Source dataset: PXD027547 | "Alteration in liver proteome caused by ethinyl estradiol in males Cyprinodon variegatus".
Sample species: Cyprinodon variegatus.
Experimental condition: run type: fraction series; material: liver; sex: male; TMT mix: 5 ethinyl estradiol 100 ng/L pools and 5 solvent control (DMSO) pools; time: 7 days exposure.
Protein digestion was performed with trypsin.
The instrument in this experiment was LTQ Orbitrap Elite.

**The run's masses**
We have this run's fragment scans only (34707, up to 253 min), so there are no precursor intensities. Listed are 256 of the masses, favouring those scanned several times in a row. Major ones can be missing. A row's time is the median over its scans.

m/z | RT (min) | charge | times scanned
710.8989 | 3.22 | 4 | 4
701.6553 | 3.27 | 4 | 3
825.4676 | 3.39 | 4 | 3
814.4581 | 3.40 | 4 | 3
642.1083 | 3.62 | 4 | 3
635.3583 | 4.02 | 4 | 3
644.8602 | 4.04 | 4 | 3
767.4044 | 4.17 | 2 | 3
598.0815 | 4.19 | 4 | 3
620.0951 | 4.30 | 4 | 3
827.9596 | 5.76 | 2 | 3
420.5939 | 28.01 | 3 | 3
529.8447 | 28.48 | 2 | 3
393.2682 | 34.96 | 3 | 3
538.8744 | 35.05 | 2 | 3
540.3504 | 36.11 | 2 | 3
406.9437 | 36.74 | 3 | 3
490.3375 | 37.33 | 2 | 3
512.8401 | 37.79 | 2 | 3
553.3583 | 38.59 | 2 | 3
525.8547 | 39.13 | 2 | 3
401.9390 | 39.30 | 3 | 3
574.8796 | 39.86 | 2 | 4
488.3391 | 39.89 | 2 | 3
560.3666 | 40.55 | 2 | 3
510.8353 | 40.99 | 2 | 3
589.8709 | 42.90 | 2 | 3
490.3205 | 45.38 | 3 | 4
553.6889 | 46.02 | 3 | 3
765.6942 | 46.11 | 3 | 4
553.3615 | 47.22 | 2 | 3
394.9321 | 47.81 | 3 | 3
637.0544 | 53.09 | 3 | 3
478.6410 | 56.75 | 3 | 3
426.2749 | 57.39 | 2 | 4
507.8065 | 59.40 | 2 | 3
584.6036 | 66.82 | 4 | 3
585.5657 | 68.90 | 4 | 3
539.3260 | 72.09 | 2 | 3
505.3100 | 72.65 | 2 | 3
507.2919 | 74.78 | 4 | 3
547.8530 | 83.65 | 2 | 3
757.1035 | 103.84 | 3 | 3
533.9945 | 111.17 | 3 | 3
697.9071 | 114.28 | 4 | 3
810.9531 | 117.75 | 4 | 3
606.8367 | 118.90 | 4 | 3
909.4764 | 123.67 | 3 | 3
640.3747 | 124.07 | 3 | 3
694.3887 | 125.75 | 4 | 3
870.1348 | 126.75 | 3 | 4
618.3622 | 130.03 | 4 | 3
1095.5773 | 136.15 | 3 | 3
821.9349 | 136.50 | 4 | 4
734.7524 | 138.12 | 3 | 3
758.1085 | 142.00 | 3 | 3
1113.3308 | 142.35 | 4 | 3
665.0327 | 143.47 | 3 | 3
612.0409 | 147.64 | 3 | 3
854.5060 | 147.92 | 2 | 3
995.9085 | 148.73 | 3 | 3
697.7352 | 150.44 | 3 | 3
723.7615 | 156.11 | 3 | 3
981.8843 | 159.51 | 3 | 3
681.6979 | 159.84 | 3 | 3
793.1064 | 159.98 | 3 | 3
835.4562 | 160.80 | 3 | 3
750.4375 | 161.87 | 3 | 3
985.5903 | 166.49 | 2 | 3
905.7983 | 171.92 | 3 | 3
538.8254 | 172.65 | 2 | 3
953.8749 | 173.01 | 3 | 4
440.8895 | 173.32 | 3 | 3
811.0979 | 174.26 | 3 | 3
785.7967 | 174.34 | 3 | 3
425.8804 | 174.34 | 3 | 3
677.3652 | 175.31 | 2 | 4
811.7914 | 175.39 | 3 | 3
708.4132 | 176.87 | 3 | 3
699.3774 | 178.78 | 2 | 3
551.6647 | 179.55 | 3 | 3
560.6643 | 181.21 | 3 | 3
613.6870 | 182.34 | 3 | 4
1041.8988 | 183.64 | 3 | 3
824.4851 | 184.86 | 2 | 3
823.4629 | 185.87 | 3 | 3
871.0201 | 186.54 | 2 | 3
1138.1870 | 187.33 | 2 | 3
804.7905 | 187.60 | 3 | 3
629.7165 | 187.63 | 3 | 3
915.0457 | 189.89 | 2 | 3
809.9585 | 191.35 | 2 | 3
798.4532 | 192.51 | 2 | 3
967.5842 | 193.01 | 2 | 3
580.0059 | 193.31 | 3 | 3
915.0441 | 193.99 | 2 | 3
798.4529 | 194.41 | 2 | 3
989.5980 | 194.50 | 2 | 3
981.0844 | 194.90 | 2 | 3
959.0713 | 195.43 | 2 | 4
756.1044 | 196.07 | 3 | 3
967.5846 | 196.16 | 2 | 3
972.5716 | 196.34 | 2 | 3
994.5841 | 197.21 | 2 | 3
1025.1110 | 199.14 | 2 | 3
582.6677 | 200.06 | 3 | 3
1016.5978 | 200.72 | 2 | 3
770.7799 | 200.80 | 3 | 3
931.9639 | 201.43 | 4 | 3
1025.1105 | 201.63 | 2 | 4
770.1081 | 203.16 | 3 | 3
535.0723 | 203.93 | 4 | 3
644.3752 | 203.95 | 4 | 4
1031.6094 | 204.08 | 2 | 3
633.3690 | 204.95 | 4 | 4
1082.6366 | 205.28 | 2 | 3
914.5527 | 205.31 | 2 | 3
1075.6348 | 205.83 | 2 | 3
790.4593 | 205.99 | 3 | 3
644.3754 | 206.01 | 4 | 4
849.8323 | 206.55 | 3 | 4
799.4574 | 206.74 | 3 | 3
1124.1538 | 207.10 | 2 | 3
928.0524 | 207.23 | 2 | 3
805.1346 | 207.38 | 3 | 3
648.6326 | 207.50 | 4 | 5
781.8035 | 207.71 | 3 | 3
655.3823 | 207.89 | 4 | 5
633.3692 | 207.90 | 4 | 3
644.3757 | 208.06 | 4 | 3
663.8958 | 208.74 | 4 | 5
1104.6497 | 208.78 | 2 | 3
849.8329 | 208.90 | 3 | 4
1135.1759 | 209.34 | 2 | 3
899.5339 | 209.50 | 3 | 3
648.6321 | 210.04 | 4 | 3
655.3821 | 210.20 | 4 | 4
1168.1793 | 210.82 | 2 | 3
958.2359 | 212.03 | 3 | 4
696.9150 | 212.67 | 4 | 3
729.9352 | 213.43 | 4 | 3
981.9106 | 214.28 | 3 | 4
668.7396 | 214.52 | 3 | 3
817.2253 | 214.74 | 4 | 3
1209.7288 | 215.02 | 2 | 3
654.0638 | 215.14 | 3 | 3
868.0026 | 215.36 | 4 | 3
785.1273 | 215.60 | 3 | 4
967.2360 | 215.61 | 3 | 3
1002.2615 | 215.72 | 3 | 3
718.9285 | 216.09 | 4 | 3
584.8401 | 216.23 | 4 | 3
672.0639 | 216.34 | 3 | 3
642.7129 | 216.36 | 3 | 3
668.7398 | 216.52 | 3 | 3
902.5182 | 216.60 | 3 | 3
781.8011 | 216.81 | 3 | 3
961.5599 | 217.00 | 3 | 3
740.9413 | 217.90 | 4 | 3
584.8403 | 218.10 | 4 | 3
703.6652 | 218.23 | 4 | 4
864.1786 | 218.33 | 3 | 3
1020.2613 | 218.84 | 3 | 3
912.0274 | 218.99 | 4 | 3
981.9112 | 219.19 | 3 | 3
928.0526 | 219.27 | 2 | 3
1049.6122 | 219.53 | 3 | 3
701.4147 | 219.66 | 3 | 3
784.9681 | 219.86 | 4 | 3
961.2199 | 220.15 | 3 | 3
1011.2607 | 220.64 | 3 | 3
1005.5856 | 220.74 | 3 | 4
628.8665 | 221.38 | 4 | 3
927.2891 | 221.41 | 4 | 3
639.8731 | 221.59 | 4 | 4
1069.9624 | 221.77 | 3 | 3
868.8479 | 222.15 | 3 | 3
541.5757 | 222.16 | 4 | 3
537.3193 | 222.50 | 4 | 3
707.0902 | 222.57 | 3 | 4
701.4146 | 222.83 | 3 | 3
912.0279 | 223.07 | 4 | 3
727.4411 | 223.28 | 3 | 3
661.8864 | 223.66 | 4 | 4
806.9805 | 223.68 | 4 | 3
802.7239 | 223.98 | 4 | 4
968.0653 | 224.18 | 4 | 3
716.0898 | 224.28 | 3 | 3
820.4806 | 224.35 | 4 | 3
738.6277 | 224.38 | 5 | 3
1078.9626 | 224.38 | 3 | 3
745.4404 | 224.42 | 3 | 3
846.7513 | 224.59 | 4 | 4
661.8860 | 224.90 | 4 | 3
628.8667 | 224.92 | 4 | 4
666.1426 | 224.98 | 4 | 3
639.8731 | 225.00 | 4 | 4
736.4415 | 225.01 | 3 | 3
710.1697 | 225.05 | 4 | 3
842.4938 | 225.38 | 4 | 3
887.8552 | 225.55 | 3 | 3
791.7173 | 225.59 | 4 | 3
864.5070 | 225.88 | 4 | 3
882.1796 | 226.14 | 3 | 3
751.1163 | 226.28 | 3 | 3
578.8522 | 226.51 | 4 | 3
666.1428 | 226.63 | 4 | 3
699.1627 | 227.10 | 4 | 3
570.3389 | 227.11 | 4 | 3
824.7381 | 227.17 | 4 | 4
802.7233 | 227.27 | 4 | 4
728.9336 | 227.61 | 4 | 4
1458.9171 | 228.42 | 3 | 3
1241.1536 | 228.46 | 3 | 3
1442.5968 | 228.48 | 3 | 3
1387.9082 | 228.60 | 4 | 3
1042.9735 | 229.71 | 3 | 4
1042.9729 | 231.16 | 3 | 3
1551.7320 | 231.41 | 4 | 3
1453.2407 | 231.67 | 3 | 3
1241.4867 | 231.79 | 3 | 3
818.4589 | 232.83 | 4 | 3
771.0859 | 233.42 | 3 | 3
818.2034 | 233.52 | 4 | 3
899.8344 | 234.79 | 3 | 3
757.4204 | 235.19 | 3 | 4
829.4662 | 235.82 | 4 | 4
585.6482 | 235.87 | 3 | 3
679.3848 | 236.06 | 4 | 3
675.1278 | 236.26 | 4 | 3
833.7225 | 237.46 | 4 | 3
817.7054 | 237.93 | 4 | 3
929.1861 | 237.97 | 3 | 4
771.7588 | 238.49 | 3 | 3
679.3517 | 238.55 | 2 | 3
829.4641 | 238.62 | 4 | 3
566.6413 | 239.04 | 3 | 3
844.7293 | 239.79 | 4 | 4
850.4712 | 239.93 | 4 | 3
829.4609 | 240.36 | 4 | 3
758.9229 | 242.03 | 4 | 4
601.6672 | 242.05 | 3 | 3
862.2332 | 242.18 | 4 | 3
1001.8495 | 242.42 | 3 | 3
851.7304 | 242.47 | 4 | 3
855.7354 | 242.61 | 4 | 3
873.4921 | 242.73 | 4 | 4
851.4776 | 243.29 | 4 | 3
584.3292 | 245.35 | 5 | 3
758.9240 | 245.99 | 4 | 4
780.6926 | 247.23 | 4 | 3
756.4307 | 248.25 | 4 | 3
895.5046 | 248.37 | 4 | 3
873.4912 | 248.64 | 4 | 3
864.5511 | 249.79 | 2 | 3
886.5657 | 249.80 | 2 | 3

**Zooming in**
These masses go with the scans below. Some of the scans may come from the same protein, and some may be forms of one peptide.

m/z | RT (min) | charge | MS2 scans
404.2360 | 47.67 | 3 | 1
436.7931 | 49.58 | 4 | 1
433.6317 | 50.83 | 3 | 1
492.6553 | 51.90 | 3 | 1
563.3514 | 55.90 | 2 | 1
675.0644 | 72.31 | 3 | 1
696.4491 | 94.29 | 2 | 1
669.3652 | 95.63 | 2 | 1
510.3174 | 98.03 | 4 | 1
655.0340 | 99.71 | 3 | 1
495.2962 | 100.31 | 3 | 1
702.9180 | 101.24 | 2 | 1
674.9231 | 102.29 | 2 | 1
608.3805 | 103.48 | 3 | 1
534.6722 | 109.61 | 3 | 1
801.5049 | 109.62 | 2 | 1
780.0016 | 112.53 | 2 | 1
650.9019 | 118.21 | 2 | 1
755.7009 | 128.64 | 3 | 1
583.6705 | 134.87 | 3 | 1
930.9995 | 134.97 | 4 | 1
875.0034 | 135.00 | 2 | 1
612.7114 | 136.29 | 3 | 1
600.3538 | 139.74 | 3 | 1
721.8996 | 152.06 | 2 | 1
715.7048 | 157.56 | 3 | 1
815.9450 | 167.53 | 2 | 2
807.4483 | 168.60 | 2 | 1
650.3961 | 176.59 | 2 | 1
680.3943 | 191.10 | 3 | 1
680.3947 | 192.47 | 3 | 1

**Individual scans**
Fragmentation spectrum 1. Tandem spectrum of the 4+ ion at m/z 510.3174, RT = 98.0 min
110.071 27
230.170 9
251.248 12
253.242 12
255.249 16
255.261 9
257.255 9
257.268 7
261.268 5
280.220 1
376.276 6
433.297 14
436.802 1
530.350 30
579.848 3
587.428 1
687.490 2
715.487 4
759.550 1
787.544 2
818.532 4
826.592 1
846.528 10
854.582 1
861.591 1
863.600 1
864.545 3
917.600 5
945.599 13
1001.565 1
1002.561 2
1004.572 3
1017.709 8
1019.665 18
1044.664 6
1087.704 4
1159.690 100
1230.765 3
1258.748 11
Ion assignments: 376.276 -> y1+ +K[TMT6plex], 433.297 -> y2+ +G, 530.350 -> y3+ +P, 587.428 -> b1+ +[TMT6plex]-K[TMT6plex], 715.487 -> b2+ +Q, 846.528 -> b3+ +M, 945.599 -> b4+ +V, 1044.664 -> b5+ +V, 1159.690 -> b6+ +D, 1258.748 -> b7+ +V, 687.490 -> a2+, 818.532 -> a3+, 917.600 -> a4+, 1230.765 -> a7+, 110.071 -> Imm-H, 230.170 -> cleaved tag
Match: [TMT6plex]-K[TMT6plex]QMVVDVLHPGK[TMT6plex] - firm, 99%
From: 40S ribosomal protein S24 (A0A3Q2D381)

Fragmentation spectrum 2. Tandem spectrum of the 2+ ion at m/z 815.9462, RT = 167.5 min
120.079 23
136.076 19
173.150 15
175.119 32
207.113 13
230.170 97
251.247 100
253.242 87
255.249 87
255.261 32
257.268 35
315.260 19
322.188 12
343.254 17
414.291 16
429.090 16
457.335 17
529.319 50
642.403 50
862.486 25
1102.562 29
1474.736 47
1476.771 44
Ion assignments: 175.119 -> y1+ +R, 322.188 -> y2+ +F, 1102.562 -> y9+, 343.254 -> b1+ +[TMT6plex]-L, 414.291 -> b2+ +A, 529.319 -> b3+ +D, 642.403 -> b4+ +I, 862.486 -> b6+ +YG, 315.260 -> a1+, 120.079 -> Imm-F, 136.076 -> Imm-Y, 230.170 -> cleaved tag
Match: [TMT6plex]-LADIYGNVFSFR - firm, 99%
From: Cytochrome P450, family 2, subfamily N, polypeptide 13 (A0A3Q2GJ50)

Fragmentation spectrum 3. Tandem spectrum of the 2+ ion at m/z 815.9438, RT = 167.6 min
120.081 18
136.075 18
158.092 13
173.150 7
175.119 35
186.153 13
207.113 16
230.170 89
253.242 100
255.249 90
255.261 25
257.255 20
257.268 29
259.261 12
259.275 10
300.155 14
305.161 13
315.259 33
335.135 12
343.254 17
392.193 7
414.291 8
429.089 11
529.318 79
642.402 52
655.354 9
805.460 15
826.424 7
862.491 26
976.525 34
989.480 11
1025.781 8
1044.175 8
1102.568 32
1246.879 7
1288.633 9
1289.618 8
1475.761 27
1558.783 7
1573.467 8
The same precursor as scan 2 and at about the same time. Shared peaks include scan 2's b1+, b2+, b3+, b4+, b6+, y1+ and y9+.
Ion assignments: 175.119 -> y1+ +R, 655.354 -> y5+, 826.424 -> y7+ +GN, 989.480 -> y8+ +Y, 1102.568 -> y9+ +I, 1288.633 -> y11+ +AD, 343.254 -> b1+ +[TMT6plex]-L, 414.291 -> b2+ +A, 529.318 -> b3+ +D, 642.402 -> b4+ +I, 805.460 -> b5+ +Y, 862.491 -> b6+ +G, 976.525 -> b7+ +N, 158.092 -> y1-NH3+, 305.161 -> y2-NH3+, 392.193 -> y3-NH3+, 315.259 -> a1+, 300.155 -> internal ADI, 335.135 -> internal YGN, 120.081 -> Imm-F, 136.075 -> Imm-Y, 230.170 -> cleaved tag
Match: [TMT6plex]-LADIYGNVFSFR - firm, 99%
From: Cytochrome P450, family 2, subfamily N, polypeptide 13 (A0A3Q2GJ50)

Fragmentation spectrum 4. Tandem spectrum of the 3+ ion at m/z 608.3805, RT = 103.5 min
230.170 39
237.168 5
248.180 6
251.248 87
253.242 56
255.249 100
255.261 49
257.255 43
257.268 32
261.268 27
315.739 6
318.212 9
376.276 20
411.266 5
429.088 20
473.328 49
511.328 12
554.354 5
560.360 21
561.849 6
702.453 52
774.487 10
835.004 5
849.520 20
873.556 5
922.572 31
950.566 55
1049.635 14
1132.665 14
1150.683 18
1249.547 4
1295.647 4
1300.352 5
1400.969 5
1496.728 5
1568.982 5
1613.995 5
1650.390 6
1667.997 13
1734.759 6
Ion assignments: 376.276 -> y1+ +K[TMT6plex], 473.328 -> y2+ +P, 237.168 -> y2++, 560.360 -> y3+ +S, 774.487 -> y5+ +TI, 873.556 -> y6+ +V, 702.453 -> b2+ +[TMT6plex]-K[TMT6plex]D, 849.520 -> b3+ +F, 950.566 -> b4+ +T, 1049.635 -> b5+ +V, 1150.683 -> b6+ +T, 1132.665 -> b6-H2O+, 922.572 -> a4+, 230.170 -> cleaved tag
Match: [TMT6plex]-K[TMT6plex]DFTVTISPK[TMT6plex] - firm, 99%
From: Alpha-mannosidase (A0A3Q2DUN3)

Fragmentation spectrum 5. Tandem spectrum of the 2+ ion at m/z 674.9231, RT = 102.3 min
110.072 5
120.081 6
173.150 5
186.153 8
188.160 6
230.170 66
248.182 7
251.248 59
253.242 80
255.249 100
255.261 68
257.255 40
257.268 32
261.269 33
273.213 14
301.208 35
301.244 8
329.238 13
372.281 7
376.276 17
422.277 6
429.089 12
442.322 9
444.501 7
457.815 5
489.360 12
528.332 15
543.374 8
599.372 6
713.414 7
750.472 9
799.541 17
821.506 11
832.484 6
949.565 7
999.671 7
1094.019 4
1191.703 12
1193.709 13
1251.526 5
Ion assignments: 376.276 -> y1+ +K[TMT6plex], 489.360 -> y2+ +L, 750.472 -> y5+ +GGF, 821.506 -> y6+ +A, 949.565 -> y7+ +Q, 301.208 -> b1+ +[TMT6plex]-A, 528.332 -> b3+ +VQ, 599.372 -> b4+ +A, 713.414 -> b6+ +GG, 273.213 -> a1+, 372.281 -> a2+, 120.081 -> Imm-F, 230.170 -> cleaved tag
Match: [TMT6plex]-AVQAGGFLK[TMT6plex] - good, 95%
From: Spermatogenesis associated 20 (A0A3Q2C6R7)

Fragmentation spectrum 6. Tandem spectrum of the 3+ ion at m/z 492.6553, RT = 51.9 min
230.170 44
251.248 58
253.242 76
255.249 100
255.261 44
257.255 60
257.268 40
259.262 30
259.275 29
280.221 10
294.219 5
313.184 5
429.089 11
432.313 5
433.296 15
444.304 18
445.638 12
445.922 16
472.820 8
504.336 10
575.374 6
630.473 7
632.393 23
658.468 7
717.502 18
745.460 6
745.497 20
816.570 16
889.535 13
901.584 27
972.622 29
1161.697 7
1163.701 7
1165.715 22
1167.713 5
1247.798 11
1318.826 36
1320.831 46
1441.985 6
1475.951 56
Ion assignments: 433.296 -> y2+ +GK[TMT6plex], 504.336 -> y3+ +A, 575.374 -> y4+ +A, 632.393 -> y5+ +G, 889.535 -> y8+ +ASV, 294.219 -> b1++ +[TMT6plex]-K[TMT6plex], 658.468 -> b2+ +A, 745.497 -> b3+ +S, 901.584 -> b5+ +VG, 972.622 -> b6+ +A, 630.473 -> a2+, 717.502 -> a3+, 1475.951 -> precursor+, 230.170 -> cleaved tag
Match: [TMT6plex]-K[TMT6plex]ASVGAAGK[TMT6plex] - firm, 99%
From: 40S ribosomal protein S24 (A0A3Q2D381)

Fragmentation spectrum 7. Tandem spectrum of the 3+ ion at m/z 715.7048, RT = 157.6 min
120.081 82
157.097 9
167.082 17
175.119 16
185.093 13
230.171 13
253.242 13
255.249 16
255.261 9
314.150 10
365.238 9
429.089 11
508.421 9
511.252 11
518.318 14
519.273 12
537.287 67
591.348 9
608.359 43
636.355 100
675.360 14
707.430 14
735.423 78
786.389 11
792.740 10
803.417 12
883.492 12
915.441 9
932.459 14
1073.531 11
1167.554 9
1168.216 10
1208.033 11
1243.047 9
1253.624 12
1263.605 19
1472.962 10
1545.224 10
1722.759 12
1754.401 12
Ion assignments: 175.119 -> y1+ +R, 519.273 -> y4+ +AC[Carbamidomethyl]L, 675.360 -> y6+ +GV, 803.417 -> y7+ +Q, 932.459 -> y8+ +E, 1263.605 -> y11+ +PSF, 537.287 -> b3+ +[TMT6plex]-YGS, 636.355 -> b4+ +V, 735.423 -> b5+ +V, 786.389 -> y7-NH3+, 915.441 -> y8-NH3+, 365.238 -> a1+, 608.359 -> a4+, 707.430 -> a5+, 157.097 -> internal GV, 167.082 -> internal PS-H2O, 185.093 -> internal PS, 120.081 -> Imm-F, 230.171 -> cleaved tag
Match: [TMT6plex]-YGSVVFPSFEQGVAC[Carbamidomethyl]LR - firm, 99%
From: Alkylglycerone-phosphate synthase (A0A3Q2DNR7)

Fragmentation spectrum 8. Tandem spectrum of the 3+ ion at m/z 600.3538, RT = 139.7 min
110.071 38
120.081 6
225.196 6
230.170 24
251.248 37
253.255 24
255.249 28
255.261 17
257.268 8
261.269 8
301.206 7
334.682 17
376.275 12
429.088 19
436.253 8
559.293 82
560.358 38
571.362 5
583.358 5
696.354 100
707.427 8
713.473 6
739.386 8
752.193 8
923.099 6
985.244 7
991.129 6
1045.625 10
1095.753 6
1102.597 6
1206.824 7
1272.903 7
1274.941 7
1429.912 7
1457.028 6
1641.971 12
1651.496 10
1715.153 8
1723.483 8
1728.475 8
Ion assignments: 376.275 -> y1+ +K[TMT6plex], 560.358 -> y3+ +PS, 707.427 -> y4+ +F, 559.293 -> b3+ +[TMT6plex]-DVD, 696.354 -> b4+ +H, 110.071 -> Imm-H, 120.081 -> Imm-F, 230.170 -> cleaved tag
Match: [TMT6plex]-DVDHILGIFPSK[TMT6plex] - good, 90%
From: Insulin (A0A3Q2E747)

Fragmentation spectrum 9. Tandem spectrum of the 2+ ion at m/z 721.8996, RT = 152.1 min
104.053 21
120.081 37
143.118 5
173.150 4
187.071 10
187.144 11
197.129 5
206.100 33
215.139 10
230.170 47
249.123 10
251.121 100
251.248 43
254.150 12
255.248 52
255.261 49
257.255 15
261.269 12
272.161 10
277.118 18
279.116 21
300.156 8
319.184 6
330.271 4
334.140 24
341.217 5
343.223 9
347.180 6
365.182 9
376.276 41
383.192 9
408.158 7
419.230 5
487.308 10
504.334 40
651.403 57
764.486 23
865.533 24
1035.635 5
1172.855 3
Ion assignments: no ion series assigned
Match: no reliable match

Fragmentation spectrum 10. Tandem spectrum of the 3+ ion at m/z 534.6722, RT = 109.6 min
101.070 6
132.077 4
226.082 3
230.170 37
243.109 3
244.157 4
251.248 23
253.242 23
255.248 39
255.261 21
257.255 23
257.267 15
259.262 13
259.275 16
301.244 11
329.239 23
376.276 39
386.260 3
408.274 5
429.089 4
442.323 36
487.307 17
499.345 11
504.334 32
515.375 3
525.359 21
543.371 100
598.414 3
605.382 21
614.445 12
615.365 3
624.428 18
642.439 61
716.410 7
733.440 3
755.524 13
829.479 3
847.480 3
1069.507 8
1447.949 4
Ion assignments: 376.276 -> y1+ +K[TMT6plex], 504.334 -> y2+ +Q, 605.382 -> y3+ +T, 733.440 -> y4+ +Q, 847.480 -> y5+ +N, 329.239 -> b1+ +[TMT6plex]-V, 442.323 -> b2+ +L, 543.371 -> b3+ +T, 642.439 -> b4+ +V, 755.524 -> b5+ +I, 487.307 -> y2-NH3+, 244.157 -> y2-NH3++, 716.410 -> y4-NH3+, 829.479 -> y5-H2O+, 525.359 -> b3-H2O+, 624.428 -> b4-H2O+, 301.244 -> a1+, 515.375 -> a3+, 614.445 -> a4+, 243.109 -> internal NQ, 101.070 -> Imm-Q, 230.170 -> cleaved tag
Match: [TMT6plex]-VLTVINQTQK[TMT6plex] - firm, 99%
From: Large ribosomal subunit protein uL29 (A0A3Q2D712)

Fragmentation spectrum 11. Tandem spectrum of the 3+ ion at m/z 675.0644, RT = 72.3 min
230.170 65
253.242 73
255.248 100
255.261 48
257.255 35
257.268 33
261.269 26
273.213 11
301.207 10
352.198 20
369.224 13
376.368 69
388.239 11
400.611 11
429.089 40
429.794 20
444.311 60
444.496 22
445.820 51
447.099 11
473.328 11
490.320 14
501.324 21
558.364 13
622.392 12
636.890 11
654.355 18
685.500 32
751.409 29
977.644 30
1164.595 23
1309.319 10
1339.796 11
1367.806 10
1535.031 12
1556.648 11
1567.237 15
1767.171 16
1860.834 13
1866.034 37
Ion assignments: 369.224 -> y3+ +PPR, 654.355 -> y6+ +PTS, 751.409 -> y7+ +P, 1164.595 -> y11+, 301.207 -> b1+ +[TMT6plex]-A, 388.239 -> b2+ +S, 501.324 -> b3+ +L, 429.794 -> b4++ +K[TMT6plex], 352.198 -> y3-NH3+, 273.213 -> a1+, 473.328 -> a3+, 230.170 -> cleaved tag
Match: [TMT6plex]-ASLK[TMT6plex]PSTQPPTSPPR selected as M+1 - firm, 99%
From: Rho GTPase-activating protein 1-like (A0A3Q2CZL5)

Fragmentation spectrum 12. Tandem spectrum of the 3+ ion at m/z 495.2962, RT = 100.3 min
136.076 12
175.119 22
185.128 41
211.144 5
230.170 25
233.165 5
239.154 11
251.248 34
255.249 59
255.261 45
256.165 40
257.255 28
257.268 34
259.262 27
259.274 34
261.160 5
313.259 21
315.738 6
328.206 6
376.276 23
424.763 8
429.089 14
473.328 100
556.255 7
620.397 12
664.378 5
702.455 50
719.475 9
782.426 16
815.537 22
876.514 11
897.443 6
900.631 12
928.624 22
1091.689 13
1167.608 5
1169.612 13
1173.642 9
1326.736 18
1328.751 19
Ion assignments: 175.119 -> y1+ +R, 556.255 -> y4+ +YSM, 782.426 -> y6+ +LL, 897.443 -> y7+ +D, 702.455 -> b2+ +[TMT6plex]-K[TMT6plex]D, 815.537 -> b3+ +L, 928.624 -> b4+ +L, 1091.689 -> b5+ +Y, 900.631 -> a4+, 136.076 -> Imm-Y, 230.170 -> cleaved tag
Match: [TMT6plex]-K[TMT6plex]DLLYSMR - firm, 99%
From: Large ribosomal subunit protein uL29 (A0A3Q2D712)

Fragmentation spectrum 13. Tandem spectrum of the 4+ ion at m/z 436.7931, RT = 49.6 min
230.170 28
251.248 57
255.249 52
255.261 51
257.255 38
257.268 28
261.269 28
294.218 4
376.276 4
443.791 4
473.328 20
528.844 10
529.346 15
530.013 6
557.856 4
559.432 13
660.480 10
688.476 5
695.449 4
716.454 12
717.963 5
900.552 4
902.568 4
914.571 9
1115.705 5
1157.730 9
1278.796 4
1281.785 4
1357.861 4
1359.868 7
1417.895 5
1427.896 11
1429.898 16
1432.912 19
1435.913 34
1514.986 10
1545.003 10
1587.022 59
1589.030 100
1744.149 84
Ion assignments: 376.276 -> y1+ +K[TMT6plex], 473.328 -> y2+ +P, 528.844 -> y5++ +K[TMT6plex]PE, 1157.730 -> y6+ +T, 294.218 -> b1++ +[TMT6plex]-K[TMT6plex], 688.476 -> b2+ +T, 559.432 -> a1+, 660.480 -> a2+, 1744.149 -> precursor+, 230.170 -> cleaved tag
Match: [TMT6plex]-K[TMT6plex]TK[TMT6plex]PEPK[TMT6plex] - fair, 65%; alternatively something unlisted - speculative, 35%
From: DNA topoisomerase 2 (A0A3Q2DV54), if the peptide is right

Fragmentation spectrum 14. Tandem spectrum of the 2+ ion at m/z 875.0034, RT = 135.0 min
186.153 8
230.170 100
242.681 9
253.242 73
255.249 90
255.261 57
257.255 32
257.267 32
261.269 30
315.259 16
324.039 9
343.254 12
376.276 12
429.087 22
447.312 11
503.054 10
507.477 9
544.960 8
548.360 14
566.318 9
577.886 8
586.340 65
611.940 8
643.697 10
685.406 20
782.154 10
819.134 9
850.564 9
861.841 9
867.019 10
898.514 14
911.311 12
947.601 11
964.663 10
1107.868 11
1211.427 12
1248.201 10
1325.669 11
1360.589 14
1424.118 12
Ion assignments: 376.276 -> y1+ +K[TMT6plex], 447.312 -> y2+ +A, 548.360 -> y3+ +T, 343.254 -> b1+ +[TMT6plex]-I, 586.340 -> b3+ +QD, 685.406 -> b4+ +V, 898.514 -> b6+ +VN, 315.259 -> a1+, 230.170 -> cleaved tag
Match: [TMT6plex]-IQDVVNMATTAK[TMT6plex] - firm, 99%
From: Ubiquinone biosynthesis protein (A0A3Q2D909)

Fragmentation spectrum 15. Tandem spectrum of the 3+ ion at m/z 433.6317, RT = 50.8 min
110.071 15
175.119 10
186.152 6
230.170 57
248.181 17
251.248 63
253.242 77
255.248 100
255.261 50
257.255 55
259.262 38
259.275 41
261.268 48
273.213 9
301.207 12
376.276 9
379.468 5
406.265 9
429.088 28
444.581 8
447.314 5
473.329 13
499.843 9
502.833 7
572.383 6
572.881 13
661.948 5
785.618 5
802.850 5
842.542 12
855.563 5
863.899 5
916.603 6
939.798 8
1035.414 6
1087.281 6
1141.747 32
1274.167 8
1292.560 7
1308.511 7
Ion assignments: no ion series assigned
Match: no peptide assigned

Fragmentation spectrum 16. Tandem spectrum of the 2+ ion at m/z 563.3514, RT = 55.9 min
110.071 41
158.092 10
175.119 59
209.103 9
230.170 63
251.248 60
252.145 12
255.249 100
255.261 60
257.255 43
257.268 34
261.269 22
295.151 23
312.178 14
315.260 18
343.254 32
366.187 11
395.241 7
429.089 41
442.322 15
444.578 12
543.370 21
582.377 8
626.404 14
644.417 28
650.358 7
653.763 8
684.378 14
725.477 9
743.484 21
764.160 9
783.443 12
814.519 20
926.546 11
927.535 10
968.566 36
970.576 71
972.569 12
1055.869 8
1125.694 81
Ion assignments: 175.119 -> y1+ +R, 312.178 -> y2+ +H, 684.378 -> y6+, 783.443 -> y7+ +V, 343.254 -> b1+ +[TMT6plex]-L, 442.322 -> b2+ +V, 543.370 -> b3+ +T, 644.417 -> b4+ +T, 743.484 -> b5+ +V, 814.519 -> b6+ +A, 158.092 -> y1-NH3+, 295.151 -> y2-NH3+, 366.187 -> y3-NH3+, 626.404 -> b4-H2O+, 725.477 -> b5-H2O+, 315.260 -> a1+, 1125.694 -> precursor+, 110.071 -> Imm-H, 230.170 -> cleaved tag
Match: [TMT6plex]-LVTTVAHR - firm, 99%
From: Trifunctional enzyme subunit beta, mitochondrial (A0A3Q2EGP0)

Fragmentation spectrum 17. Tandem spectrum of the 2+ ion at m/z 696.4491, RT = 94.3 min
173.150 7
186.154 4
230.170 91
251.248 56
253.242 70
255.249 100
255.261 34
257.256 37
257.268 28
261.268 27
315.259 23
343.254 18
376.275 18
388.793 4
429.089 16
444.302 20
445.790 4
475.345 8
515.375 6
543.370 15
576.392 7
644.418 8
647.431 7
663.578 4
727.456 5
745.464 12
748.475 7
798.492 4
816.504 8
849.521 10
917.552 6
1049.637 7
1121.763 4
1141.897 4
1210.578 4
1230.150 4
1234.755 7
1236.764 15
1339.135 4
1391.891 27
Ion assignments: 376.275 -> y1+ +K[TMT6plex], 475.345 -> y2+ +V, 576.392 -> y3+ +T, 647.431 -> y4+ +A, 748.475 -> y5+ +T, 849.521 -> y6+ +T, 1049.637 -> y8+ +TV, 343.254 -> b1+ +[TMT6plex]-I, 444.302 -> b2+ +T, 543.370 -> b3+ +V, 644.418 -> b4+ +T, 745.464 -> b5+ +T, 816.504 -> b6+ +A, 917.552 -> b7+ +T, 727.456 -> b5-H2O+, 798.492 -> b6-H2O+, 315.259 -> a1+, 515.375 -> a3+, 1391.891 -> precursor+, 230.170 -> cleaved tag
Match: [TMT6plex]-ITVTTATVK[TMT6plex] - firm, 99%
From: Pre-mRNA-processing factor 40 homolog A (A0A3Q2CDR4)

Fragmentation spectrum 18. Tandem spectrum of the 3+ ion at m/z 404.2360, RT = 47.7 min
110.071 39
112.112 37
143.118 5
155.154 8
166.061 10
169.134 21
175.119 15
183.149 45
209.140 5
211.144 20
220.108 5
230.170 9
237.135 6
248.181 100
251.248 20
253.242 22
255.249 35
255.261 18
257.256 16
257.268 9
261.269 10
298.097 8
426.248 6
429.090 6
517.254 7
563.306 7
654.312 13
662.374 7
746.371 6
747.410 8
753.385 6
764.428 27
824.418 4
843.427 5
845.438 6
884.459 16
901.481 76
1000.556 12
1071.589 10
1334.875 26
Ion assignments: no ion series assigned
Match: no reliable match

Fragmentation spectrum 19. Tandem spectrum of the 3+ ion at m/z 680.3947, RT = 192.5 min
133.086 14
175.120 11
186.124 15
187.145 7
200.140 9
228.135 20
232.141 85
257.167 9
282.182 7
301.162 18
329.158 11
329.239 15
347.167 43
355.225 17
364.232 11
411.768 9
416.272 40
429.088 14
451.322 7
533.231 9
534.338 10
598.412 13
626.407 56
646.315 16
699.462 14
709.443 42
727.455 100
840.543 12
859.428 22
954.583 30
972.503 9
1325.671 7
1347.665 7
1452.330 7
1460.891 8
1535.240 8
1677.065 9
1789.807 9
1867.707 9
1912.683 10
Ion assignments: 175.120 -> y1+ +R, 186.124 -> y3++ +PV, 972.503 -> y8+, 727.455 -> b4+, 364.232 -> b4++, 840.543 -> b5+ +I, 954.583 -> b6+ +N, 534.338 -> b7++ +L, 709.443 -> b4-H2O+, 355.225 -> b4-H2O++, 411.768 -> b5-H2O++, 699.462 -> a4+
Match: [Acetyl]-K[TMT6plex]DVLINLEMQNVPVR - good, 90%
From: Lactase (A0A3Q2CJI9)

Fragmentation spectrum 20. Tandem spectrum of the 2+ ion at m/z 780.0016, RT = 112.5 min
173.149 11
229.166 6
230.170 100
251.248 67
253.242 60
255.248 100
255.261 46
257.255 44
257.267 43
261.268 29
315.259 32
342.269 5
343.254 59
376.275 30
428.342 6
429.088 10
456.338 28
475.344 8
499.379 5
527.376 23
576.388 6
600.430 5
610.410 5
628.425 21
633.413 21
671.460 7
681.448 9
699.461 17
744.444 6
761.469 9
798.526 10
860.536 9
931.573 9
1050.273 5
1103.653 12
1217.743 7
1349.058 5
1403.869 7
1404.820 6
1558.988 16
Ion assignments: 376.275 -> y1+ +K[TMT6plex], 475.344 -> y2+ +V, 576.388 -> y3+ +T, 633.413 -> y4+ +G, 761.469 -> y5+ +Q, 860.536 -> y6+ +V, 931.573 -> y7+ +A, 1103.653 -> y9+ +AT, 343.254 -> b1+ +[TMT6plex]-I, 456.338 -> b2+ +I, 527.376 -> b3+ +A, 628.425 -> b4+ +T, 699.461 -> b5+ +A, 798.526 -> b6+ +V, 744.444 -> y5-NH3+, 610.410 -> b4-H2O+, 681.448 -> b5-H2O+, 315.259 -> a1+, 428.342 -> a2+, 499.379 -> a3+, 600.430 -> a4+, 671.460 -> a5+, 1558.988 -> precursor+, 230.170 -> cleaved tag
Match: [TMT6plex]-IIATAVQGTVK[TMT6plex] - firm, 99%
From: Y-box binding protein 2 (A0A3Q2DPP5)

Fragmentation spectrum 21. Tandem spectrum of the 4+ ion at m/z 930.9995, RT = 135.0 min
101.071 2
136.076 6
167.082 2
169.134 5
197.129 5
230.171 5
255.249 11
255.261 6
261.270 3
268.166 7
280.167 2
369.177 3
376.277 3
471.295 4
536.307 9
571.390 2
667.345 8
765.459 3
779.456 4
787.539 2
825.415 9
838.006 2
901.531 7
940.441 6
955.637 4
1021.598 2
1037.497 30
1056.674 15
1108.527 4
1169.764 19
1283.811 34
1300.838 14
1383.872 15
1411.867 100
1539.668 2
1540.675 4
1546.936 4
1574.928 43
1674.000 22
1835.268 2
Ion assignments: 376.277 -> y1+ +K[TMT6plex], 536.307 -> y2+ +C[Carbamidomethyl], 667.345 -> y3+ +M, 825.415 -> y5+ +GT, 940.441 -> y6+ +D, 1037.497 -> y7+ +P, 1108.527 -> y8+ +A, 1539.668 -> y12+, 787.539 -> b3+ +[TMT6plex]-LK[TMT6plex]S, 955.637 -> b5+ +PA, 1056.674 -> b6+ +T, 1169.764 -> b7+ +L, 1283.811 -> b8+ +N, 1411.867 -> b9+ +Q, 1574.928 -> b10+ +Y, 1674.000 -> b11+ +V, 901.531 -> b12++ +Q, 779.456 -> b10-NH3++, 1383.872 -> a9+, 1546.936 -> a10+, 169.134 -> internal PV-CO, 197.129 -> internal PV, 268.166 -> internal PVA, 101.071 -> Imm-Q, 136.076 -> Imm-Y, 230.171 -> cleaved tag, 1540.675 -> y12+ M+1
Match: [TMT6plex]-LK[TMT6plex]SPATLNQYVQPVALPSSC[Carbamidomethyl]APDGTMC[Carbamidomethyl]K[TMT6plex] - firm, 99%
From: trypsin (A0A3Q2D2T2)

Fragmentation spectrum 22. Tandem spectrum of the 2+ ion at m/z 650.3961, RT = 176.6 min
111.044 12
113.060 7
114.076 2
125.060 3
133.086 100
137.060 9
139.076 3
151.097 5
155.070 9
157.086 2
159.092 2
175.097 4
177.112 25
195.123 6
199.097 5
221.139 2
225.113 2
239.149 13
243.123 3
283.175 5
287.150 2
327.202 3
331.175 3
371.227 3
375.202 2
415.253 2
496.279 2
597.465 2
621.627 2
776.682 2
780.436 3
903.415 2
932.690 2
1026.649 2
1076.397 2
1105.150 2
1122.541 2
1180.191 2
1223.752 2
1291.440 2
Ion assignments: no ion series assigned
Match: no reliable match

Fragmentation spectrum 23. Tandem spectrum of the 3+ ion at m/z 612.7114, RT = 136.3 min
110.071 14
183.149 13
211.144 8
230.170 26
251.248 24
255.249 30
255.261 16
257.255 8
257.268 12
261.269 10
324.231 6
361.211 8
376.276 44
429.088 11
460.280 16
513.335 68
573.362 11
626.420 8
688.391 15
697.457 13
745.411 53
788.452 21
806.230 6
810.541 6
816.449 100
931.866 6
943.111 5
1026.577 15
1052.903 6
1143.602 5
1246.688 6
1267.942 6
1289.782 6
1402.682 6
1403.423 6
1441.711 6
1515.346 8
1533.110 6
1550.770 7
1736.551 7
Ion assignments: 376.276 -> y1+ +K[TMT6plex], 513.335 -> y2+ +H, 626.420 -> y3+ +I, 697.457 -> y4+ +A, 810.541 -> y5+ +I, 361.211 -> b1+ +[TMT6plex]-M, 460.280 -> b2+ +V, 573.362 -> b3+ +L, 688.391 -> b4+ +D, 745.411 -> b5+ +G, 816.449 -> b6+ +A, 1026.577 -> b8+ +PL, 788.452 -> a6+, 183.149 -> internal PL-CO, 211.144 -> internal PL, 324.231 -> internal PLI, 110.071 -> Imm-H, 230.170 -> cleaved tag
Match: [TMT6plex]-MVLDGAPLIAIHK[TMT6plex] - firm, 99%
From: Haloacid dehalogenase-like hydrolase domain-containing protein 2 (A0A3Q2FE94)

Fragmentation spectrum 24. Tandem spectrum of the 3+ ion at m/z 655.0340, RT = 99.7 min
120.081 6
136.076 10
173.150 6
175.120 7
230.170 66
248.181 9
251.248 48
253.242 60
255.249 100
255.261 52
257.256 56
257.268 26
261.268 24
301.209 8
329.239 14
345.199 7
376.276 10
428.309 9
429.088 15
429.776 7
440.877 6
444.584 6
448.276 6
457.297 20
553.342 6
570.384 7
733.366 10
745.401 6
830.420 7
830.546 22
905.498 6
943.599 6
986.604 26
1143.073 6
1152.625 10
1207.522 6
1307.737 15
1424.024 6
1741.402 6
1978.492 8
Ion assignments: 175.120 -> y1+ +R, 733.366 -> y6+, 830.420 -> y7+ +P, 345.199 -> b1+ +[TMT6plex]-D, 429.776 -> b4++ +K[TMT6plex]GV, 986.604 -> b5+ +Q, 120.081 -> Imm-F, 230.170 -> cleaved tag
Match: [TMT6plex]-DK[TMT6plex]GVQFPPLSTC[Carbamidomethyl]R - good, 90%
From: Alkylglycerone-phosphate synthase (A0A3Q2DNR7)

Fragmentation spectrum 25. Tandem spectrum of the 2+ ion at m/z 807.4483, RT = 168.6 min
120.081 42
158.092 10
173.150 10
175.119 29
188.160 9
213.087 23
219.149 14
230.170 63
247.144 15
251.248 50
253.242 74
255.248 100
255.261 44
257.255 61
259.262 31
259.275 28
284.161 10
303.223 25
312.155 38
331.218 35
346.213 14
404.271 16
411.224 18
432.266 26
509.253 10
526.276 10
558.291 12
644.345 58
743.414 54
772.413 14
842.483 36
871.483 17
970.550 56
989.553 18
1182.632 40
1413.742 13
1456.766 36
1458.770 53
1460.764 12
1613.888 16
Ion assignments: 175.119 -> y1+ +R, 526.276 -> y4+ +FGF, 772.413 -> y6+ +FV, 871.483 -> y7+ +V, 970.550 -> y8+ +V, 1182.632 -> y10+ +PD, 331.218 -> b1+ +[TMT6plex]-T, 432.266 -> b2+ +T, 644.345 -> b4+ +PD, 743.414 -> b5+ +V, 842.483 -> b6+ +V, 989.553 -> b7+ +F, 158.092 -> y1-NH3+, 509.253 -> y4-NH3+, 303.223 -> a1+, 404.271 -> a2+, 1613.888 -> precursor+, 213.087 -> internal PD, 219.149 -> internal VF-CO, 247.144 -> internal VF, 312.155 -> internal PDV, 346.213 -> internal VVF, 411.224 -> internal PDVV, 558.291 -> internal PDVVF, 120.081 -> Imm-F, 230.170 -> cleaved tag
Match: [TMT6plex]-TTPDVVFVFGFR - firm, 99%
From: 40S ribosomal protein S24 (A0A3Q2D381)

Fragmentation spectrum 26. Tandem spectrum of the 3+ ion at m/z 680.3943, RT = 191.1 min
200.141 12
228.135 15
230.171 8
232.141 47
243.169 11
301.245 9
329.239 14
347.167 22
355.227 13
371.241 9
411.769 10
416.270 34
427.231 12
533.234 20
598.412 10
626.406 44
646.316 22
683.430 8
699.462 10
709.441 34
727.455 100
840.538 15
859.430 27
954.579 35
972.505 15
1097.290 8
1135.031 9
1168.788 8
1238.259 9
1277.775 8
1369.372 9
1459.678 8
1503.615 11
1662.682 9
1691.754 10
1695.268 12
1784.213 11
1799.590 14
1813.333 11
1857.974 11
The same precursor as scan 19. The peaks in common include that scan's b4+, b5+, b6+ and y8+.
Ion assignments: 371.241 -> y3+ +PVR, 972.505 -> y8+, 727.455 -> b4+, 840.538 -> b5+ +I, 954.579 -> b6+ +N, 709.441 -> b4-H2O+, 355.227 -> b4-H2O++, 411.769 -> b5-H2O++, 699.462 -> a4+, 230.171 -> cleaved tag
Match: [Acetyl]-K[TMT6plex]DVLINLEMQNVPVR - good, 90%
From: Lactase (A0A3Q2CJI9)

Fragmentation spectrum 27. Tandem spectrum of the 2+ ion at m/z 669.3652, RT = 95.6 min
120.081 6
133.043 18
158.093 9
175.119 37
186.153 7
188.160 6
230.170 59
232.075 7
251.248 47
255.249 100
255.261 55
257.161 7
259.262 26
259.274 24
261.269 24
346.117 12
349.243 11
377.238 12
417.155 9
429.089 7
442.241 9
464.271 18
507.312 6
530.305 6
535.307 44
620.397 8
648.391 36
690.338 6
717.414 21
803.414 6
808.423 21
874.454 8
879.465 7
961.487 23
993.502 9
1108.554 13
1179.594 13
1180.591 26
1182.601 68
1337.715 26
Ion assignments: 175.119 -> y1+ +R, 530.305 -> y5+, 690.338 -> y6+ +C[Carbamidomethyl], 803.414 -> y7+ +I, 874.454 -> y8+ +A, 961.487 -> y9+ +S, 377.238 -> b1+ +[TMT6plex]-F, 464.271 -> b2+ +S, 535.307 -> b3+ +A, 648.391 -> b4+ +I, 808.423 -> b5+ +C[Carbamidomethyl], 879.465 -> b6+ +A, 993.502 -> b7+ +N, 158.093 -> y1-NH3+, 257.161 -> y2-NH3+, 442.241 -> y4-NH3+, 349.243 -> a1+, 507.312 -> a3+, 620.397 -> a4+, 1337.715 -> precursor+, 346.117 -> internal C[Carbamidomethyl]AN, 417.155 -> internal C[Carbamidomethyl]ANA, 120.081 -> Imm-F, 133.043 -> Imm-C(cam), 230.170 -> cleaved tag
Match: [TMT6plex]-FSAIC[Carbamidomethyl]ANAVR - firm, 99%
From: ATP synthase F1 subunit epsilon (A0A3Q2G902)

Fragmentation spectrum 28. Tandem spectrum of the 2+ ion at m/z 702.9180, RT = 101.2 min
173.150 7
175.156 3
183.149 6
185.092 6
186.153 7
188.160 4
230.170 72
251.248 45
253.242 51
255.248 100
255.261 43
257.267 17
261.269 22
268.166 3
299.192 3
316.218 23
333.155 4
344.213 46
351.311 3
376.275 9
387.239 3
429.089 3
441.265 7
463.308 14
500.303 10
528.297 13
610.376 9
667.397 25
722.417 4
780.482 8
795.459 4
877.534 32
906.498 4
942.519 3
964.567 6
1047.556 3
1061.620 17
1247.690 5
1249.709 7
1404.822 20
Ion assignments: 376.275 -> y1+ +K[TMT6plex], 463.308 -> y2+ +S, 610.376 -> y3+ +F, 667.397 -> y4+ +G, 780.482 -> y5+ +L, 877.534 -> y6+ +P, 964.567 -> y7+ +S, 1061.620 -> y8+ +P, 344.213 -> b1+ +[TMT6plex]-N, 441.265 -> b2+ +P, 528.297 -> b3+ +S, 795.459 -> b6+ +PLG, 942.519 -> b7+ +F, 316.218 -> a1+, 500.303 -> a3+, 1404.822 -> precursor+, 268.166 -> internal PLG, 230.170 -> cleaved tag
Match: [TMT6plex]-NPSPLGFSK[TMT6plex] - firm, 99%
From: P1, F-box associated domain containing (A0A3Q2CXG2)

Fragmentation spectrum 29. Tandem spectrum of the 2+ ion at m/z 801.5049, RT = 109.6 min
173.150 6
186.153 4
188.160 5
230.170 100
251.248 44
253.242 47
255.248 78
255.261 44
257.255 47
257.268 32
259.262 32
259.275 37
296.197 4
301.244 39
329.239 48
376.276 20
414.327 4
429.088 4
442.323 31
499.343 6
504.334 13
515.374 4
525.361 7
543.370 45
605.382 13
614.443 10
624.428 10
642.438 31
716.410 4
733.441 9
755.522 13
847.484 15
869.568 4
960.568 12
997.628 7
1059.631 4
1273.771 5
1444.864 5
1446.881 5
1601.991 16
The same neutral mass as scan 10, in a different charge state and at about the same time. Recurring here: that scan's b3+, b4+, b5+, y1+, y2+, y3+, y4+ and y5+.
Ion assignments: 376.276 -> y1+ +K[TMT6plex], 504.334 -> y2+ +Q, 605.382 -> y3+ +T, 733.441 -> y4+ +Q, 847.484 -> y5+ +N, 960.568 -> y6+ +I, 1059.631 -> y7+ +V, 1273.771 -> y9+ +LT, 329.239 -> b1+ +[TMT6plex]-V, 442.323 -> b2+ +L, 543.370 -> b3+ +T, 642.438 -> b4+ +V, 755.522 -> b5+ +I, 869.568 -> b6+ +N, 997.628 -> b7+ +Q, 716.410 -> y4-NH3+, 525.361 -> b3-H2O+, 624.428 -> b4-H2O+, 301.244 -> a1+, 414.327 -> a2+, 515.374 -> a3+, 614.443 -> a4+, 1601.991 -> precursor+, 230.170 -> cleaved tag
Match: [TMT6plex]-VLTVINQTQK[TMT6plex] - firm, 99%
From: Large ribosomal subunit protein uL29 (A0A3Q2D712)

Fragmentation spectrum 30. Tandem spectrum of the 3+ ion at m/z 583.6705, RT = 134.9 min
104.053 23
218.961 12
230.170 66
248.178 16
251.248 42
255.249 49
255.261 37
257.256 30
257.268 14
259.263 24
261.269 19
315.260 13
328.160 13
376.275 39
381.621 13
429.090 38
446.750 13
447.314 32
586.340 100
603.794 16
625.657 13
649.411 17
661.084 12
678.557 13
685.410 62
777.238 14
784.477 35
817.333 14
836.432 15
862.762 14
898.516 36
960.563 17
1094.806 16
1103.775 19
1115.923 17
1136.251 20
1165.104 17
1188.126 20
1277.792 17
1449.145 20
The same neutral mass as scan 14, in a different charge state and at about the same time. Shared peaks include scan 14's b3+, b4+, b6+, y1+ and y2+.
Ion assignments: 376.275 -> y1+ +K[TMT6plex], 447.314 -> y2+ +A, 649.411 -> y4+ +TT, 586.340 -> b3+ +[TMT6plex]-IQD, 685.410 -> b4+ +V, 784.477 -> b5+ +V, 898.516 -> b6+ +N, 315.260 -> a1+, 104.053 -> Imm-M, 230.170 -> cleaved tag
Match: [TMT6plex]-IQDVVNMATTAK[TMT6plex] - firm, 99%
From: Ubiquinone biosynthesis protein (A0A3Q2D909)

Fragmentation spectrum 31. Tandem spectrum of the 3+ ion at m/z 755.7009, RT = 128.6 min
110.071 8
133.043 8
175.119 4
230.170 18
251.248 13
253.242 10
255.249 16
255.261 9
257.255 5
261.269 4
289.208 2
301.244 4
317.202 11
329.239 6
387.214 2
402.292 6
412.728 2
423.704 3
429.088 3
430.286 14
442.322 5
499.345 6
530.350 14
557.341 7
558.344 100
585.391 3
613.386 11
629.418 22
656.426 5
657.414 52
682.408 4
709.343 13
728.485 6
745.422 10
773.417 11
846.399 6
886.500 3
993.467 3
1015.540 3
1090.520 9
Ion assignments: 175.119 -> y1+ +R, 709.343 -> y5+, 846.399 -> y6+ +H, 423.704 -> y6++, 993.467 -> y7+ +F, 1090.520 -> y8+ +P, 329.239 -> b1+ +[TMT6plex]-V, 442.322 -> b2+ +L, 499.345 -> b3+ +G, 613.386 -> b4+ +N, 773.417 -> b5+ +C[Carbamidomethyl], 886.500 -> b6+ +I, 1015.540 -> b7+ +E, 301.244 -> a1+, 585.391 -> a4+, 745.422 -> a5+, 110.071 -> Imm-H, 133.043 -> Imm-C(cam), 230.170 -> cleaved tag
Match: [TMT6plex]-VLGNC[Carbamidomethyl]IEC[Carbamidomethyl]PFHGWQYR - firm, 99%
From: cholesterol 7-desaturase (A0A3Q2ECS1)

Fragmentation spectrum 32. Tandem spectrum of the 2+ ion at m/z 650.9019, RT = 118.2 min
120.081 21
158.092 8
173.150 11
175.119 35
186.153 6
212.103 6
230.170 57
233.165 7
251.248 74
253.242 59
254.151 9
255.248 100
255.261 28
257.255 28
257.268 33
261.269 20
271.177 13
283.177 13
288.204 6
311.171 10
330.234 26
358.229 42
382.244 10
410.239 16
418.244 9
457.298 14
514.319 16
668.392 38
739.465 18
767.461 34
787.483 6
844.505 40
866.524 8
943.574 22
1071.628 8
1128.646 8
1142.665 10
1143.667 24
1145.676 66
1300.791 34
Ion assignments: 175.119 -> y1+ +R, 288.204 -> y2+ +L, 787.483 -> y7+, 844.505 -> y8+ +G, 943.574 -> y9+ +V, 358.229 -> b1+ +[TMT6plex]-Q, 457.298 -> b2+ +V, 514.319 -> b3+ +G, 668.392 -> b5+ +PG, 767.461 -> b6+ +V, 866.524 -> b7+ +V, 158.092 -> y1-NH3+, 271.177 -> y2-NH3+, 418.244 -> y3-NH3+, 330.234 -> a1+, 739.465 -> a6+, 1300.791 -> precursor+, 212.103 -> internal GPG, 254.151 -> internal VGP, 311.171 -> internal VGPG, 120.081 -> Imm-F, 230.170 -> cleaved tag
Match: [TMT6plex]-QVGPGVVFLR - firm, 99%
From: cholesterol 7-desaturase (A0A3Q2ECS1)

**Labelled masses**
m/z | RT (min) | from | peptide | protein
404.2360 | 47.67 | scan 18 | unlabelled | -
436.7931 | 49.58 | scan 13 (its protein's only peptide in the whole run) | [TMT6plex]-K[TMT6plex]TK[TMT6plex]PEPK[TMT6plex] (uncertain) | DNA topoisomerase 2 (A0A3Q2DV54), if the peptide is right (rests on one peptide)
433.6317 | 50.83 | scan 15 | unlabelled | -
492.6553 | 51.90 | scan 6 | [TMT6plex]-K[TMT6plex]ASVGAAGK[TMT6plex] | 40S ribosomal protein S24 (A0A3Q2D381)
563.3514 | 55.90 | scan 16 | [TMT6plex]-LVTTVAHR | Trifunctional enzyme subunit beta, mitochondrial (A0A3Q2EGP0)
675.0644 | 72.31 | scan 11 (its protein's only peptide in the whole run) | [TMT6plex]-ASLK[TMT6plex]PSTQPPTSPPR selected as M+1 | Rho GTPase-activating protein 1-like (A0A3Q2CZL5) (rests on one peptide)
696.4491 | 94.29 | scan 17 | [TMT6plex]-ITVTTATVK[TMT6plex] | Pre-mRNA-processing factor 40 homolog A (A0A3Q2CDR4)
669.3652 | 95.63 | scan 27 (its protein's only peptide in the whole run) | [TMT6plex]-FSAIC[Carbamidomethyl]ANAVR | ATP synthase F1 subunit epsilon (A0A3Q2G902) (rests on one peptide)
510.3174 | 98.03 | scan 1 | [TMT6plex]-K[TMT6plex]QMVVDVLHPGK[TMT6plex] | 40S ribosomal protein S24 (A0A3Q2D381)
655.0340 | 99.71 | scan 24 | [TMT6plex]-DK[TMT6plex]GVQFPPLSTC[Carbamidomethyl]R | Alkylglycerone-phosphate synthase (A0A3Q2DNR7)
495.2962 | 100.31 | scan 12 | [TMT6plex]-K[TMT6plex]DLLYSMR | Large ribosomal subunit protein uL29 (A0A3Q2D712)
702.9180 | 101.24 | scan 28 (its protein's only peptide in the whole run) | [TMT6plex]-NPSPLGFSK[TMT6plex] | P1, F-box associated domain containing (A0A3Q2CXG2) (rests on one peptide)
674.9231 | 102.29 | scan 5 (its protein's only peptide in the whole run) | [TMT6plex]-AVQAGGFLK[TMT6plex] | Spermatogenesis associated 20 (A0A3Q2C6R7) (rests on one peptide)
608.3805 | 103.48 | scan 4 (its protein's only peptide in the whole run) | [TMT6plex]-K[TMT6plex]DFTVTISPK[TMT6plex] | Alpha-mannosidase (A0A3Q2DUN3) (rests on one peptide)
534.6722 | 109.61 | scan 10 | [TMT6plex]-VLTVINQTQK[TMT6plex] | Large ribosomal subunit protein uL29 (A0A3Q2D712)
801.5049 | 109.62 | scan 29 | [TMT6plex]-VLTVINQTQK[TMT6plex] | Large ribosomal subunit protein uL29 (A0A3Q2D712)
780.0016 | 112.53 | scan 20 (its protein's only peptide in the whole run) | [TMT6plex]-IIATAVQGTVK[TMT6plex] | Y-box binding protein 2 (A0A3Q2DPP5) (rests on one peptide)
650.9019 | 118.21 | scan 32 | [TMT6plex]-QVGPGVVFLR | cholesterol 7-desaturase (A0A3Q2ECS1)
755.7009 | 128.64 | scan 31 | [TMT6plex]-VLGNC[Carbamidomethyl]IEC[Carbamidomethyl]PFHGWQYR | cholesterol 7-desaturase (A0A3Q2ECS1)
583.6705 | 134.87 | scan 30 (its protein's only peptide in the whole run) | [TMT6plex]-IQDVVNMATTAK[TMT6plex] | Ubiquinone biosynthesis protein (A0A3Q2D909) (rests on one peptide)
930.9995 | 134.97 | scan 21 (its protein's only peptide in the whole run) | [TMT6plex]-LK[TMT6plex]SPATLNQYVQPVALPSSC[Carbamidomethyl]APDGTMC[Carbamidomethyl]K[TMT6plex] | trypsin (A0A3Q2D2T2) (rests on one peptide)
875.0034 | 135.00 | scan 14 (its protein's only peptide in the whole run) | [TMT6plex]-IQDVVNMATTAK[TMT6plex] | Ubiquinone biosynthesis protein (A0A3Q2D909) (rests on one peptide)
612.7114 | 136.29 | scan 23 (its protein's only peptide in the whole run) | [TMT6plex]-MVLDGAPLIAIHK[TMT6plex] | Haloacid dehalogenase-like hydrolase domain-containing protein 2 (A0A3Q2FE94) (rests on one peptide)
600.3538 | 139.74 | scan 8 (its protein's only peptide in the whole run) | [TMT6plex]-DVDHILGIFPSK[TMT6plex] | Insulin (A0A3Q2E747) (rests on one peptide)
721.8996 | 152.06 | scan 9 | unlabelled | -
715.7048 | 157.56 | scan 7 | [TMT6plex]-YGSVVFPSFEQGVAC[Carbamidomethyl]LR | Alkylglycerone-phosphate synthase (A0A3Q2DNR7)
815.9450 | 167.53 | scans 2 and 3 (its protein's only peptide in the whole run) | [TMT6plex]-LADIYGNVFSFR | Cytochrome P450, family 2, subfamily N, polypeptide 13 (A0A3Q2GJ50) (rests on one peptide)
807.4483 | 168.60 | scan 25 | [TMT6plex]-TTPDVVFVFGFR | 40S ribosomal protein S24 (A0A3Q2D381)
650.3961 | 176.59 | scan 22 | unlabelled | -
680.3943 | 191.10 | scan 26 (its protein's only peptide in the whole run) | [Acetyl]-K[TMT6plex]DVLINLEMQNVPVR | Lactase (A0A3Q2CJI9) (rests on one peptide)
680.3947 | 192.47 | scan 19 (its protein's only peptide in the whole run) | [Acetyl]-K[TMT6plex]DVLINLEMQNVPVR | Lactase (A0A3Q2CJI9) (rests on one peptide)

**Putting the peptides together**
- Scans 1, 6 and 25: 3 peptides of 40S ribosomal protein S24 (A0A3Q2D381). These scans cover residues 21-32, 50-61 and 122-130 of its 132 residues.
- Scans 7 and 24: 2 peptides of Alkylglycerone-phosphate synthase (A0A3Q2DNR7). These scans cover residues 366-382 and 530-542 of its 634 residues.
- Scans 10, 12 and 29: 2 peptides of Large ribosomal subunit protein uL29 (A0A3Q2D712). These scans cover residues 59-68 and 112-119 of its 125 residues.
- Scans 31 and 32: 2 peptides of cholesterol 7-desaturase (A0A3Q2ECS1). These scans cover residues 162-177 and 333-342 of its 445 residues.